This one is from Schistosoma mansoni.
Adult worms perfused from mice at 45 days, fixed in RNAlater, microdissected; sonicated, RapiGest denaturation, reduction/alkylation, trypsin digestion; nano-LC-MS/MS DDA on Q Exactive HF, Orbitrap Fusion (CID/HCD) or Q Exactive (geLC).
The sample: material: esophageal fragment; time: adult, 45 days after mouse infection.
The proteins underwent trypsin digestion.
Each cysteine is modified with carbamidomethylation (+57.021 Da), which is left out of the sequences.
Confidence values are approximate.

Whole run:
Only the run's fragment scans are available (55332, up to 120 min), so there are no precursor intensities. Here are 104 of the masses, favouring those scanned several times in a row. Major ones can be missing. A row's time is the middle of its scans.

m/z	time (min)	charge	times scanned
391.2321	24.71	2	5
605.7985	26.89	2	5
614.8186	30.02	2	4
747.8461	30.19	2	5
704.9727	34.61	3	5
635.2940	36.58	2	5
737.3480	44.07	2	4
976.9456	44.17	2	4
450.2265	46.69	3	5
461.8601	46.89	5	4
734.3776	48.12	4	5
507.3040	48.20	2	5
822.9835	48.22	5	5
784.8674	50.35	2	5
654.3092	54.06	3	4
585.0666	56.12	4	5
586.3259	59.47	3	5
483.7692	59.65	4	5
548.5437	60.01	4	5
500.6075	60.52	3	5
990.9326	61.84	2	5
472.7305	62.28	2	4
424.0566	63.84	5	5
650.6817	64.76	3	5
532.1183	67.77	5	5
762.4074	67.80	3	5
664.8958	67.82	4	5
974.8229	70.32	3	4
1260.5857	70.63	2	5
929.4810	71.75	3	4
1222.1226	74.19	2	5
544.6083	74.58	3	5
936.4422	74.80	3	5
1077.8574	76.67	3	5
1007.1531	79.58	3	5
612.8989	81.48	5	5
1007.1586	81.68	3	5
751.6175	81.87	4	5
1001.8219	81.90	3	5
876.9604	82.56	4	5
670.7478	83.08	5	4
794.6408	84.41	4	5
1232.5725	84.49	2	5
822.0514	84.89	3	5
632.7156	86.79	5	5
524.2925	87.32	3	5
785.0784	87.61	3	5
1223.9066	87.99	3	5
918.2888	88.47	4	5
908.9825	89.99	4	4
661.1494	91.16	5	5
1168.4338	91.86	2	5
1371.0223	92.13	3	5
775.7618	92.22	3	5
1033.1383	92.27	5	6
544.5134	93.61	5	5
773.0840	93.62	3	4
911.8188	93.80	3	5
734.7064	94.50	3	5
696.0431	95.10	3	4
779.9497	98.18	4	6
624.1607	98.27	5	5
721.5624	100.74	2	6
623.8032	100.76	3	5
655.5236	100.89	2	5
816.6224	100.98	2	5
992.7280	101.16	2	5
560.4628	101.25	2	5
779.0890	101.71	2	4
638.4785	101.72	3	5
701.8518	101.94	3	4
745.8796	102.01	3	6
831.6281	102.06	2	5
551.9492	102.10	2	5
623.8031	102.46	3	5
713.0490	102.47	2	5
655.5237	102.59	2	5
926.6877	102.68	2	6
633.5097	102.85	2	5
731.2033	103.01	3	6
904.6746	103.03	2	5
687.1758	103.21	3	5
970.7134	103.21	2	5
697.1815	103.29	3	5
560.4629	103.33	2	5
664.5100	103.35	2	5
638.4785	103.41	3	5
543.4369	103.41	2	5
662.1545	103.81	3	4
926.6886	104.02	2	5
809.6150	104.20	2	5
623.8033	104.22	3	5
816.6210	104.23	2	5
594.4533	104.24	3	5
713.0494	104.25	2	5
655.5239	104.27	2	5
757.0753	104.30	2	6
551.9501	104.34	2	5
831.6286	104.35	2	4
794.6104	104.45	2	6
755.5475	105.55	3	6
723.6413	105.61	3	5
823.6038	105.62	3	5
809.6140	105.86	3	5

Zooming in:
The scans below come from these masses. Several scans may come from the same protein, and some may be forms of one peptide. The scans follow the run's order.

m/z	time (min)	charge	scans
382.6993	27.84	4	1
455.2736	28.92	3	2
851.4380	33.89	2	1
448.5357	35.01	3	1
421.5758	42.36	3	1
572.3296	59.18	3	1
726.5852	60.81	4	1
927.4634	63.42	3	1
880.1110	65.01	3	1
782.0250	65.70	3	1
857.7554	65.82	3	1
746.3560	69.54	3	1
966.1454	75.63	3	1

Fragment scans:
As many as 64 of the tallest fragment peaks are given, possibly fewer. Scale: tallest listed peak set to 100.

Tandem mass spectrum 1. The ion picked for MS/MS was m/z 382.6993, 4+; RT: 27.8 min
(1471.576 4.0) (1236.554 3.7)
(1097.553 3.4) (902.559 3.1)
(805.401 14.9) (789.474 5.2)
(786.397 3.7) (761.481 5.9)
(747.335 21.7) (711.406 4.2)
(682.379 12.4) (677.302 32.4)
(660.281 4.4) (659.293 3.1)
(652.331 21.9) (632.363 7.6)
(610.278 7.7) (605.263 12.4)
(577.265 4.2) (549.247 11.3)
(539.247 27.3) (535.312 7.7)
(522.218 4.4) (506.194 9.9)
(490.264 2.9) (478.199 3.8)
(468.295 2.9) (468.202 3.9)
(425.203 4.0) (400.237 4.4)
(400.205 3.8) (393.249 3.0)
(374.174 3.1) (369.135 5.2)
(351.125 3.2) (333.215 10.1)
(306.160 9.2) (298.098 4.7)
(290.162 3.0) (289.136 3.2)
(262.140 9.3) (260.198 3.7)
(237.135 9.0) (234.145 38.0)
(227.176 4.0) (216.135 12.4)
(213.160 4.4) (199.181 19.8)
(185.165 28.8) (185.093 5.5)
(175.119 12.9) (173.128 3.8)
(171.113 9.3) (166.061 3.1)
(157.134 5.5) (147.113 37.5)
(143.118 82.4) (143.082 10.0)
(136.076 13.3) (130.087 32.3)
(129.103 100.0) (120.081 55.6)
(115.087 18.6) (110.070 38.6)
Putative peptide: AAVHCAHVFTTVSK - near certain, 99%
Ion assignments:
m/z 147.11: y1
m/z 234.15: y2
m/z 333.22: y3
m/z 535.31: y5
m/z 682.38: y6
m/z 143.08: b2
m/z 539.25: b5
m/z 610.28: b6
m/z 747.34: b7
m/z 374.17: b7²⁺
m/z 129.10: y1-H2O
m/z 130.09: y1-NH3
m/z 216.14: y2-H2O
m/z 115.09: a2
m/z 369.14: int. HCA
m/z 468.20: int. AVHC
m/z 506.19: int. HCAH
m/z 110.07: H immonium
m/z 120.08: F immonium

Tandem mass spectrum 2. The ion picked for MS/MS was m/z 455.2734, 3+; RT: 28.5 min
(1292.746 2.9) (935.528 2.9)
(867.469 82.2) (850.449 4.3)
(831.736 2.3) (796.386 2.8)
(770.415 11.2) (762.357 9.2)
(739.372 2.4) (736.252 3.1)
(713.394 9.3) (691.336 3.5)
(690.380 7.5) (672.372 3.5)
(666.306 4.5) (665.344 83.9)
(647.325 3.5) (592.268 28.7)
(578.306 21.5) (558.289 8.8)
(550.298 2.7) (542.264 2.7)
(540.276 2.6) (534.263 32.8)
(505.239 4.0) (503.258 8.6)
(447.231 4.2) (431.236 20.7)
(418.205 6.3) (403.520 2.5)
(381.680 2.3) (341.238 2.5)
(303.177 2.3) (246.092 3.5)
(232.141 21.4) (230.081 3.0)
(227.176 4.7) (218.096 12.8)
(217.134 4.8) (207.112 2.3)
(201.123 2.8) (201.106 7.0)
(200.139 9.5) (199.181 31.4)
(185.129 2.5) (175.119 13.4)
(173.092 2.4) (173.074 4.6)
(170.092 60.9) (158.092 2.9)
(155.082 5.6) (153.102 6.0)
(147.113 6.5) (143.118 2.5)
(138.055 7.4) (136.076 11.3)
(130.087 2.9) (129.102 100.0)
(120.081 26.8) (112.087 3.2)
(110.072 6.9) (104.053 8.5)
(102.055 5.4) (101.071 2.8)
Putative peptide: LLAAKPGPIGQGNK - very likely, 90%
Ion assignments:
m/z 147.11: y1
m/z 503.26: y5
m/z 713.39: y7
m/z 770.42: y8
m/z 867.47: y9
m/z 227.18: b2
m/z 129.10: y1-H2O
m/z 130.09: y1-NH3
m/z 850.45: y9-NH3
m/z 199.18: a2
m/z 550.30: int. PGPIGQ
m/z 101.07: Q immonium

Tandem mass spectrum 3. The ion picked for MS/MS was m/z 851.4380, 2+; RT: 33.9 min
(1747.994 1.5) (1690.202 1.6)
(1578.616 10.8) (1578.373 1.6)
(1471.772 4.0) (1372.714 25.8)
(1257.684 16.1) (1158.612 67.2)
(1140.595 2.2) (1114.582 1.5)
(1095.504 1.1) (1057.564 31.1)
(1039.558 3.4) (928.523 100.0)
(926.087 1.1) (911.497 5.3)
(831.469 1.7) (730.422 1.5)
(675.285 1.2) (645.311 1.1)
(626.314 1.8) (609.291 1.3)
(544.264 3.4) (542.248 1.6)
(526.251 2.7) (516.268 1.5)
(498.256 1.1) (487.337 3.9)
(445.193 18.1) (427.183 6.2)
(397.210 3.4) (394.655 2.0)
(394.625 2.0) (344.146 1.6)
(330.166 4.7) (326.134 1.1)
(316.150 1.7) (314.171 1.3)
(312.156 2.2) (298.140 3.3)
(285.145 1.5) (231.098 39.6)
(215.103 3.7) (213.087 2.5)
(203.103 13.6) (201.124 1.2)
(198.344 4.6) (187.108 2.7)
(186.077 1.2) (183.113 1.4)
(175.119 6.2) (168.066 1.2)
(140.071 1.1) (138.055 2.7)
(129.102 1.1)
Putative peptide: TEVDVTEPTNEALKR - near certain, 99%
Ion assignments:
m/z 175.12: y1
m/z 487.34: y4
m/z 730.42: y6
m/z 831.47: y7
m/z 928.52: y8
m/z 1057.56: y9
m/z 1158.61: y10
m/z 1257.68: y11
m/z 1372.71: y12
m/z 1471.77: y13
m/z 231.10: b2
m/z 330.17: b3
m/z 445.19: b4
m/z 544.26: b5
m/z 645.31: b6
m/z 911.50: y8-NH3
m/z 1039.56: y9-H2O
m/z 1140.60: y10-H2O
m/z 213.09: b2-H2O
m/z 312.16: b3-H2O
m/z 427.18: b4-H2O
m/z 526.25: b5-H2O
m/z 203.10: a2
m/z 516.27: a5
m/z 183.11: int. VT-H2O
m/z 187.11: int. VD-CO
m/z 201.12: int. VT
m/z 215.10: int. VD
m/z 298.14: int. DVT-H2O
m/z 314.17: int. VDV
m/z 316.15: int. DVT
m/z 326.13: int. EVD-H2O
m/z 344.15: int. EVD
m/z 626.31: int. PTNEAL

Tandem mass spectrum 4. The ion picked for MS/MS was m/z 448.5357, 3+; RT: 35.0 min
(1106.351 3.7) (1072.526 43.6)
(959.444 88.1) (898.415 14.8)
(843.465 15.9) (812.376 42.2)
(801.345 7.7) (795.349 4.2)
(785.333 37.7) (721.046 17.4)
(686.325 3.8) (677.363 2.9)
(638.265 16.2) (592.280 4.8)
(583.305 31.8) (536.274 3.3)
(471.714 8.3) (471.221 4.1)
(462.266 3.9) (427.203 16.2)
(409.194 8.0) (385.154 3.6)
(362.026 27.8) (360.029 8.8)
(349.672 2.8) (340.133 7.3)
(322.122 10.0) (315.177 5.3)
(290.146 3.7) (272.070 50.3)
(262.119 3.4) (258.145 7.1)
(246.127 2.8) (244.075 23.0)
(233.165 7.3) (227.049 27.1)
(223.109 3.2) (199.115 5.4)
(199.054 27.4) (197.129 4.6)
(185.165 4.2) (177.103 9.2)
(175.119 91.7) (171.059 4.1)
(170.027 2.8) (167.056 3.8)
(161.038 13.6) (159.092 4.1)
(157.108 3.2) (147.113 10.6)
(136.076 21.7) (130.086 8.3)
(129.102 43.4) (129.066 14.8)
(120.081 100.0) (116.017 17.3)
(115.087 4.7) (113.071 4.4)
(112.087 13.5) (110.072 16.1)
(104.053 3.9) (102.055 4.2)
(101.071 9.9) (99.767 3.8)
Putative peptide: CQ(-nh3)LFNDRHDR - very likely, 90%
Ion assignments:
m/z 175.12: y1
m/z 290.15: y2
m/z 427.20: y3
m/z 583.31: y4
m/z 349.67: y5²⁺
m/z 812.38: y6
m/z 959.44: y7
m/z 1072.53: y8
m/z 592.28: y9²⁺
m/z 272.07: b2
m/z 385.15: b3
m/z 157.11: y1-H2O
m/z 409.19: y3-H2O
m/z 795.35: y6-NH3
m/z 471.22: y7-H2O²⁺
m/z 471.71: y7-NH3²⁺
m/z 244.08: a2
m/z 262.12: int. FN
m/z 110.07: H immonium
m/z 112.09: R-NH3 immonium
m/z 120.08: F immonium

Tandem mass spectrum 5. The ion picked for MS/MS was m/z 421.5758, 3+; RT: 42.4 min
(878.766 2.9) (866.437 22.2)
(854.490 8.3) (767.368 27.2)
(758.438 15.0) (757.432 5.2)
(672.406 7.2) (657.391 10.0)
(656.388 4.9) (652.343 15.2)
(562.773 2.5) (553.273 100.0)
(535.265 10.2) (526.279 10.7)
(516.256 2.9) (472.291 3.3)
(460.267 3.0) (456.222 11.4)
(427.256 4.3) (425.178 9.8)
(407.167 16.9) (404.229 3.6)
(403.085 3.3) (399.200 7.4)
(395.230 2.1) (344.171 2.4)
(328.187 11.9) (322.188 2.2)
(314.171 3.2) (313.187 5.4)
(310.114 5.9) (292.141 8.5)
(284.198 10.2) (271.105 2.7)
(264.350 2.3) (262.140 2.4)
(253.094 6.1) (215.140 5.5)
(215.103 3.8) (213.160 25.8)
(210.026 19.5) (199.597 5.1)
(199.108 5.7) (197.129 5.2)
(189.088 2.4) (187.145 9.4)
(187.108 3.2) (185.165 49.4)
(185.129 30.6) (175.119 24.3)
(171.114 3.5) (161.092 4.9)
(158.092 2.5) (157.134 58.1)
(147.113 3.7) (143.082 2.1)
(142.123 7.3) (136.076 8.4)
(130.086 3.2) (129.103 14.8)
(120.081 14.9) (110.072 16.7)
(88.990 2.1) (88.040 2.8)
Putative peptide: ALVLVDVPGHDK - near certain, 99%
Ion assignments:
m/z 147.11: y1
m/z 262.14: y2
m/z 399.20: y3
m/z 456.22: y4
m/z 553.27: y5
m/z 652.34: y6
m/z 767.37: y7
m/z 866.44: y8
m/z 185.13: b2
m/z 284.20: b3
m/z 129.10: y1-H2O
m/z 130.09: y1-NH3
m/z 535.27: y5-H2O
m/z 157.13: a2
m/z 185.17: int. LV-CO
m/z 187.11: int. VD-CO
m/z 197.13: int. VP
m/z 213.16: int. LV
m/z 215.10: int. VD
m/z 253.09: int. HD
m/z 292.14: int. PGH
m/z 310.11: int. GHD
m/z 314.17: int. VDV
m/z 328.19: int. LVD
m/z 407.17: int. PGHD
m/z 427.26: int. VLVD
m/z 88.04: D immonium
m/z 110.07: H immonium

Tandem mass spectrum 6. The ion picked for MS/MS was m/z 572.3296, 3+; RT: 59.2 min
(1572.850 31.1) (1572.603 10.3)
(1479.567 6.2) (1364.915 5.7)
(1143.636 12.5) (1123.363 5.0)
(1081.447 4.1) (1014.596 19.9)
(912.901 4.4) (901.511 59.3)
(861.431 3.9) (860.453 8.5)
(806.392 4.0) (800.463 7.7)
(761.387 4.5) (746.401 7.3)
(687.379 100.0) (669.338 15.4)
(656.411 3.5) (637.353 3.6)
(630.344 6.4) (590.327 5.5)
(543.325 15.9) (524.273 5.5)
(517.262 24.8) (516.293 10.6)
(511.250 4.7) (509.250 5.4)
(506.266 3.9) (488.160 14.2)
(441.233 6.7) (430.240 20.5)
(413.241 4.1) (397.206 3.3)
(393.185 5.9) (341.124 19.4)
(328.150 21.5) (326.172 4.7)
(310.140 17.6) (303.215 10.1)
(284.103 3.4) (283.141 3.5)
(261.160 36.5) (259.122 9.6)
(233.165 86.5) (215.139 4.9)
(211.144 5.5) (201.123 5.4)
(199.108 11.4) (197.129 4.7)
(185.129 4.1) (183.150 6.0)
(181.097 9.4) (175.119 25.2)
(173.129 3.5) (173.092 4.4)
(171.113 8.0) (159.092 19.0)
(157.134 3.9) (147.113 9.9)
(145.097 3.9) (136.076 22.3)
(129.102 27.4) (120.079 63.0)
Putative peptide: FIIPTEITLPTGEKR - near certain, 99%
Ion assignments:
m/z 175.12: y1
m/z 303.22: y2
m/z 590.33: y5
m/z 687.38: y6
m/z 800.46: y7
m/z 901.51: y8
m/z 1014.60: y9
m/z 1143.64: y10
m/z 261.16: b2
m/z 233.17: a2
m/z 171.11: int. PT-CO
m/z 181.10: int. PT-H2O
m/z 183.15: int. IP-CO
m/z 197.13: int. IT-H2O
m/z 199.11: int. PT
m/z 211.14: int. IP
m/z 215.14: int. IT
m/z 310.14: int. PTE-H2O
m/z 328.15: int. PTE
m/z 413.24: int. TLPT
m/z 441.23: int. IPTE
m/z 120.08: F immonium

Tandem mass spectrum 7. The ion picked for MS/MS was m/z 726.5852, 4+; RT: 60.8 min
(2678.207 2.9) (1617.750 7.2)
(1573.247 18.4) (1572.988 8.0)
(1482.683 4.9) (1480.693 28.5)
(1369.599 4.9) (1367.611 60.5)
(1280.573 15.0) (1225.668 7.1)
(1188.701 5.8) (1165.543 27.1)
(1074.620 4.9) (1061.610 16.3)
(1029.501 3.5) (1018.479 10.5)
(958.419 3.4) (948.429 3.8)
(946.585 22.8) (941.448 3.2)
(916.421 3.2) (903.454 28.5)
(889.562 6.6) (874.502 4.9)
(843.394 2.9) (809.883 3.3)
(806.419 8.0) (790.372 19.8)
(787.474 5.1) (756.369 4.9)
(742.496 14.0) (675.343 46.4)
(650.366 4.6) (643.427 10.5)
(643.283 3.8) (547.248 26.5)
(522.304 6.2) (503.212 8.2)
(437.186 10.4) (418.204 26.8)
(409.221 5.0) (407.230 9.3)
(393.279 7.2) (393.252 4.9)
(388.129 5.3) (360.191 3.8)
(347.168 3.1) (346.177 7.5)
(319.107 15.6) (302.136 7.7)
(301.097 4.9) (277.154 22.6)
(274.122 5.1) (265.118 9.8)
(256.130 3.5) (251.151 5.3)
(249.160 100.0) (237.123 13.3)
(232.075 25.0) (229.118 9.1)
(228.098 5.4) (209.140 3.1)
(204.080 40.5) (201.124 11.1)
Putative peptide: YLCASSVDLYNHLSDFDLDKEAGDR - near certain, 99%
Ion assignments:
m/z 347.17: y3
m/z 418.20: y4
m/z 547.25: y5
m/z 675.34: y6
m/z 790.37: y7
m/z 903.45: y8
m/z 1018.48: y9
m/z 1165.54: y10
m/z 1280.57: y11
m/z 1367.61: y12
m/z 1480.69: y13
m/z 1617.75: y14
m/z 277.15: b2
m/z 437.19: b3
m/z 265.12: y5-H2O²⁺
m/z 249.16: a2
m/z 201.12: int. LS
m/z 204.08: int. CA-CO
m/z 229.12: int. DL
m/z 232.08: int. CA
m/z 251.15: int. HL
m/z 274.12: int. LC
m/z 301.10: int. CAS-H2O
m/z 302.14: int. SVD
m/z 319.11: int. CAS

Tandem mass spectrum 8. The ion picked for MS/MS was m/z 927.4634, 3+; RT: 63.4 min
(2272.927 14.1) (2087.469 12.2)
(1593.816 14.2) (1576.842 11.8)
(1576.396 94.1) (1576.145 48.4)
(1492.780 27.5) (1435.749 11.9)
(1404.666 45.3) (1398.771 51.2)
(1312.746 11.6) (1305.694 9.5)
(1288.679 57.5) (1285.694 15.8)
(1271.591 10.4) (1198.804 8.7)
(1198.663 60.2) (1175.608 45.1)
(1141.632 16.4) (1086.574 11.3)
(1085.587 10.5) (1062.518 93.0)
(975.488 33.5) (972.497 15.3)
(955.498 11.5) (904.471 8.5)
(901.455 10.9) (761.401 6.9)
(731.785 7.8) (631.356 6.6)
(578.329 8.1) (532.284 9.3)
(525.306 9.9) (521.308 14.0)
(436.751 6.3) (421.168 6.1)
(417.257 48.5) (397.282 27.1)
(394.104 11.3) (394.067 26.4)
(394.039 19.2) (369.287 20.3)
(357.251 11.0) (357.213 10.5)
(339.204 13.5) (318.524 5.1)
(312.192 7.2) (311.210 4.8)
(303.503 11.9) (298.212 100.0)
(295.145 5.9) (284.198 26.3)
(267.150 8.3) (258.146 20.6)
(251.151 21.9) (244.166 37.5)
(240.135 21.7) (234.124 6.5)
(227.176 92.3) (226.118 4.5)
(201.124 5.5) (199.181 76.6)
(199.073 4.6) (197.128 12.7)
Putative peptide: LIAVIGDEDTCTGFLLSGTGEVDKNR - near certain, 99%
Ion assignments:
m/z 417.26: y3
m/z 532.28: y4
m/z 631.36: y5
m/z 975.49: y9
m/z 1062.52: y10
m/z 1175.61: y11
m/z 1288.68: y12
m/z 1435.75: y13
m/z 1492.78: y14
m/z 1593.82: y15
m/z 227.18: b2
m/z 298.21: b3
m/z 397.28: b4
m/z 199.18: a2
m/z 369.29: a4
m/z 201.12: int. LS
m/z 240.14: int. LSG-H2O
m/z 258.15: int. LSG
m/z 284.20: int. IAV

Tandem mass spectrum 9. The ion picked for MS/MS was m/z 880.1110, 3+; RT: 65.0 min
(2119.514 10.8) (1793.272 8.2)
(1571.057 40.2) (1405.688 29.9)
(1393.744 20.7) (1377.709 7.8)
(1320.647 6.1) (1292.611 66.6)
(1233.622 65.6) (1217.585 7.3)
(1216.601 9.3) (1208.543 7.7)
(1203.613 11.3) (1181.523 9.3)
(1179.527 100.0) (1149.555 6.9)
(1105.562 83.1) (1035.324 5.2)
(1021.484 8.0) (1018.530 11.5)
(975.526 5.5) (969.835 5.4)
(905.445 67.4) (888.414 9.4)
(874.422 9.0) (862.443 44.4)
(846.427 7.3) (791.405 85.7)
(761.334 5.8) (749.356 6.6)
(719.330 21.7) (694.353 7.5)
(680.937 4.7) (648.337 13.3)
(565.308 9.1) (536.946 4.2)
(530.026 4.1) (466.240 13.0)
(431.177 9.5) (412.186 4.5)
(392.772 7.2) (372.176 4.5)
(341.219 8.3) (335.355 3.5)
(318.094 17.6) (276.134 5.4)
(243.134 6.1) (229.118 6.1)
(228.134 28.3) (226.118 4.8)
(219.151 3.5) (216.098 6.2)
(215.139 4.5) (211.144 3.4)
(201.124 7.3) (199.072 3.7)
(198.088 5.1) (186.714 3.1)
Putative peptide: YNRDSLISDDLIQSINPEVYQR - near certain, 99%
Ion assignments:
m/z 466.24: y3
m/z 565.31: y4
m/z 694.35: y5
m/z 791.41: y6
m/z 905.45: y7
m/z 1018.53: y8
m/z 1105.56: y9
m/z 1233.62: y10
m/z 749.36: b6
m/z 862.44: b7
m/z 1179.53: b10
m/z 1292.61: b11
m/z 1405.69: b12
m/z 888.41: y7-NH3
m/z 1216.60: y10-NH3
m/z 198.09: int. QS-H2O
m/z 201.12: int. SL
m/z 216.10: int. QS
m/z 228.13: int. IN
m/z 229.12: int. DL
m/z 318.09: int. SDD
m/z 431.18: int. ISDD

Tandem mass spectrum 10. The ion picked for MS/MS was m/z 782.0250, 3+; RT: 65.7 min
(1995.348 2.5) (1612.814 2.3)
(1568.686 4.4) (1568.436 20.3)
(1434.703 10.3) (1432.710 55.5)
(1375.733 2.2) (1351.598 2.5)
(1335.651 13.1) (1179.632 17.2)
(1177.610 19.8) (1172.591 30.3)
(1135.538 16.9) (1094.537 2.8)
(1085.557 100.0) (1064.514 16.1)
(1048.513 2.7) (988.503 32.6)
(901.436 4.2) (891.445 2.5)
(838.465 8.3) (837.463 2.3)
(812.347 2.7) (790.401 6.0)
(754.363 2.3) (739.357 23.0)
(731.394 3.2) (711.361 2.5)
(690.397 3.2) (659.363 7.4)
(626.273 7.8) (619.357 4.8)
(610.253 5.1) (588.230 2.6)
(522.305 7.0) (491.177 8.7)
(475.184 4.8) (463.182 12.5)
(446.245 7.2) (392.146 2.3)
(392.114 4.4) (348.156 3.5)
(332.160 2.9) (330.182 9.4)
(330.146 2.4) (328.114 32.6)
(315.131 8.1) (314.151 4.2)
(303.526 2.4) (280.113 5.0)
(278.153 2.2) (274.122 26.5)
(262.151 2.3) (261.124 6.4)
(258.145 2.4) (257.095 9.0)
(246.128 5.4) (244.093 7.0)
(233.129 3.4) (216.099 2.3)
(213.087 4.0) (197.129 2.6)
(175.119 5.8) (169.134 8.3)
Putative peptide: LCFPDDYPYSPPTMHFLSR selected as M+1 - near certain, 99%
Ion assignments:
m/z 175.12: y1
m/z 262.15: y2
m/z 522.31: y4
m/z 659.36: y5
m/z 330.18: y5²⁺
m/z 790.40: y6
m/z 891.45: y7
m/z 988.50: y8
m/z 1085.56: y9
m/z 1172.59: y10
m/z 1335.65: y11
m/z 1432.71: y12
m/z 274.12: b2
m/z 246.13: a2
m/z 213.09: int. PD
m/z 233.13: int. YP-CO
m/z 261.12: int. YP
m/z 328.11: int. PDD
m/z 330.15: int. PTM
m/z 348.16: int. PYS
m/z 475.18: int. FPDD
m/z 491.18: int. PDDY
m/z 588.23: int. PDDYP

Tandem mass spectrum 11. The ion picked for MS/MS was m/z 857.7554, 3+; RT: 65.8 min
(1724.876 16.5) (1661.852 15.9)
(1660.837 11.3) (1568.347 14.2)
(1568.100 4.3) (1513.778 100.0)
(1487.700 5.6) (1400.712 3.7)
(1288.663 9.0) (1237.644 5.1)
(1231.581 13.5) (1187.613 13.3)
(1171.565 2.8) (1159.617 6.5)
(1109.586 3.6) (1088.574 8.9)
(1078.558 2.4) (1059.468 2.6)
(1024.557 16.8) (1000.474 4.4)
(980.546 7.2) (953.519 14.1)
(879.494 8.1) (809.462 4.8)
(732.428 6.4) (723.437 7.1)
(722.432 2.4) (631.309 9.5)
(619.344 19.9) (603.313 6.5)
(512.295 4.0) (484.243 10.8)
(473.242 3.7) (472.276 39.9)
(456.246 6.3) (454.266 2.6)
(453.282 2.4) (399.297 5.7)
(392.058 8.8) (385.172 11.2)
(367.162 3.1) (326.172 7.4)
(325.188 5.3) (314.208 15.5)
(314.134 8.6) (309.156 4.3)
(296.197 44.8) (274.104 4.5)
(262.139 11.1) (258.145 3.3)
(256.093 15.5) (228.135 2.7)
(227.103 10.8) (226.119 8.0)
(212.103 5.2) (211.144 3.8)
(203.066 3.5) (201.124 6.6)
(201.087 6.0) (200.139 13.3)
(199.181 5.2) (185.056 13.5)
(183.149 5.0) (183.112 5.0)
Putative peptide: DSAESSAAKPNLYQETFIFPLDK - near certain, 99%
Ion assignments:
m/z 262.14: y2
m/z 472.28: y4
m/z 619.34: y5
m/z 732.43: y6
m/z 879.49: y7
m/z 980.55: y8
m/z 1109.59: y9
m/z 1237.64: y10
m/z 1400.71: y11
m/z 1724.88: y14
m/z 203.07: b2
m/z 274.10: b3
m/z 1171.57: b12
m/z 454.27: y4-H2O
m/z 185.06: b2-H2O
m/z 256.09: b3-H2O
m/z 183.15: int. PL-CO
m/z 200.14: int. AK
m/z 201.09: int. AE
m/z 211.14: int. PL
m/z 212.10: int. PN
m/z 228.14: int. NL
m/z 325.19: int. PNL
m/z 326.17: int. PLD
m/z 453.28: int. KPNL
m/z 473.24: int. FPLD
Likely co-fragmented peptide: LSLIPESAVFPQTYAGSSPIHSLR (3+, m/z 857.46): b2 201.12, b3 314.21, y4 512.30, y6 722.43, y7 809.46, y9 953.52, y10 1024.56, y11 1187.61, y12 1288.66, y14 1513.78, y15 1660.84

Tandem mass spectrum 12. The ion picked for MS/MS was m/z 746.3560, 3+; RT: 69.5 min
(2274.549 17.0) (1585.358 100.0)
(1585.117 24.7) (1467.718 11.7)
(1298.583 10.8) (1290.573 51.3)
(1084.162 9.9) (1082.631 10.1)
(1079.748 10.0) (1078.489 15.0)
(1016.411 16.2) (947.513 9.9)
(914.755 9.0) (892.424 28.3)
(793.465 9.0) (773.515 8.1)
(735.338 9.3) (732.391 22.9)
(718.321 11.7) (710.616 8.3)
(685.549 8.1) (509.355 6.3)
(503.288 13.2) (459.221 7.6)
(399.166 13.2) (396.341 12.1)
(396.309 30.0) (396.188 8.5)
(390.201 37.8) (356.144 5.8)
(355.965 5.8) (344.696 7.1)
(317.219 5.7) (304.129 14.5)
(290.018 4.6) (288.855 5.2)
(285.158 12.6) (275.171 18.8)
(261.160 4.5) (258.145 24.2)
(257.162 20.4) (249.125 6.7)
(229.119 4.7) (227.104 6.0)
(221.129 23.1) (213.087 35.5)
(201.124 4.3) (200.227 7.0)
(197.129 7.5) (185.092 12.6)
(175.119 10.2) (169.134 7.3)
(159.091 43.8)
Putative peptide: SSFLENGLVPDWCTQIDQK - very likely, 90%
Ion assignments:
m/z 275.17: y2
m/z 390.20: y3
m/z 503.29: y4
m/z 732.39: y6
m/z 892.42: y7
m/z 1078.49: y8
m/z 1290.57: y10
m/z 735.34: b7
m/z 257.16: y2-H2O
m/z 258.15: y2-NH3
m/z 304.13: b3-H2O
m/z 285.16: int. NGL
m/z 399.17: int. PDW
m/z 159.09: W immonium

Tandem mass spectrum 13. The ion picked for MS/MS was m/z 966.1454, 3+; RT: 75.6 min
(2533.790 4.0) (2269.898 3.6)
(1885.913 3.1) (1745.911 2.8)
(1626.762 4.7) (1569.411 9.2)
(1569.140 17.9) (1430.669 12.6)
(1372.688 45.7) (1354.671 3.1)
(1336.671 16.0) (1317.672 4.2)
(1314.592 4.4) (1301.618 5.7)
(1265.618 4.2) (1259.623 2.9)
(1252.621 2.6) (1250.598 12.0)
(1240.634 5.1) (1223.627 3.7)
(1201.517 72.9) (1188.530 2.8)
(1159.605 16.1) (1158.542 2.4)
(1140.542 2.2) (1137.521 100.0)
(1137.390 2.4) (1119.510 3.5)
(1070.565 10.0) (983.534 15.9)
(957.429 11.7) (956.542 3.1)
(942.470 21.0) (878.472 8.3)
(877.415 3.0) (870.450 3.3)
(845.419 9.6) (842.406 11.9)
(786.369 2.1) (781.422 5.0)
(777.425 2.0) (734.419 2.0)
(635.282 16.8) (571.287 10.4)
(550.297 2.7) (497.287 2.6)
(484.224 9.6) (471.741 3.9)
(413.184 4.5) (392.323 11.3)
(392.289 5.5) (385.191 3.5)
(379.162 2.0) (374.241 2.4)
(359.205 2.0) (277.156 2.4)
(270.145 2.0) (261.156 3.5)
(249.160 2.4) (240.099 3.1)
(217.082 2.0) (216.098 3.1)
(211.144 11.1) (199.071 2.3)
Putative peptide: VIFHPEFLSSTNPLLPM(ox)DYEEFVR - very likely, 90%
Ion assignments:
m/z 550.30: y4
m/z 842.41: y6
m/z 957.43: y7
m/z 1201.52: y9
m/z 1314.59: y10
m/z 497.29: b4
m/z 870.45: b7
m/z 983.53: b8
m/z 1070.57: b9
m/z 1372.69: b12
m/z 1137.52: y9-CH4SO
m/z 1250.60: y10-CH4SO
m/z 1240.63: b11-H2O
m/z 1354.67: b12-H2O

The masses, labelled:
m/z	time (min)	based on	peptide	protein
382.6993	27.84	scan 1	AAVHCAHVFTTVSK	Glycogen [starch] synthase (A0A3Q0KCW2)
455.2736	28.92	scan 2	LLAAKPGPIGQGNK	Coiled-coil domain-containing protein 72 homolog (A0A5K4FDR8)
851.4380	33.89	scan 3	TEVDVTEPTNEALKR	Glycogen [starch] synthase (A0A3Q0KCW2)
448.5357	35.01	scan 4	CQ(-nh3)LFNDRHDR	Glycogen [starch] synthase (A0A3Q0KCW2)
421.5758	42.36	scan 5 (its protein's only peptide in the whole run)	ALVLVDVPGHDK	ADP-ribosylation factor-related protein 1 (A0A5K4EA31) (rests on one peptide)
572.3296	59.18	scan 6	FIIPTEITLPTGEKR	Actin-related protein 10, arp10 (G4V8Q5)
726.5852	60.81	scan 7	YLCASSVDLYNHLSDFDLDKEAGDR	Glycogen [starch] synthase (A0A3Q0KCW2)
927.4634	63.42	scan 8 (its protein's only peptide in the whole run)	LIAVIGDEDTCTGFLLSGTGEVDKNR	V-type proton ATPase subunit F (G4VCC0) (rests on one peptide)
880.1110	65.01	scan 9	YNRDSLISDDLIQSINPEVYQR	Glycogen [starch] synthase (A0A3Q0KCW2)
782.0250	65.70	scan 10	LCFPDDYPYSPPTMHFLSR selected as M+1	Putative ubiquitin-conjugating enzyme E2r (G4VB90)
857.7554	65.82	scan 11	DSAESSAAKPNLYQETFIFPLDK	Actin-related protein 10, arp10 (G4V8Q5)
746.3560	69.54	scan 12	SSFLENGLVPDWCTQIDQK	Actin-related protein 10, arp10 (G4V8Q5)
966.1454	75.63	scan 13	VIFHPEFLSSTNPLLPM(ox)DYEEFVR	Glycogen [starch] synthase (A0A3Q0KCW2)

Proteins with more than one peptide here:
- Scans 1, 3, 4, 7, 9 and 13: 6 peptides of Glycogen [starch] synthase (A0A3Q0KCW2). These scans cover residues 13-34, 83-97, 225-249, 260-273, 476-485 and 488-511 of its 713 residues.
- Scans 6, 11 and 12: 3 peptides of Actin-related protein 10, arp10 (G4V8Q5). These scans cover residues 36-50, 229-251 and 378-396 of its 408 residues.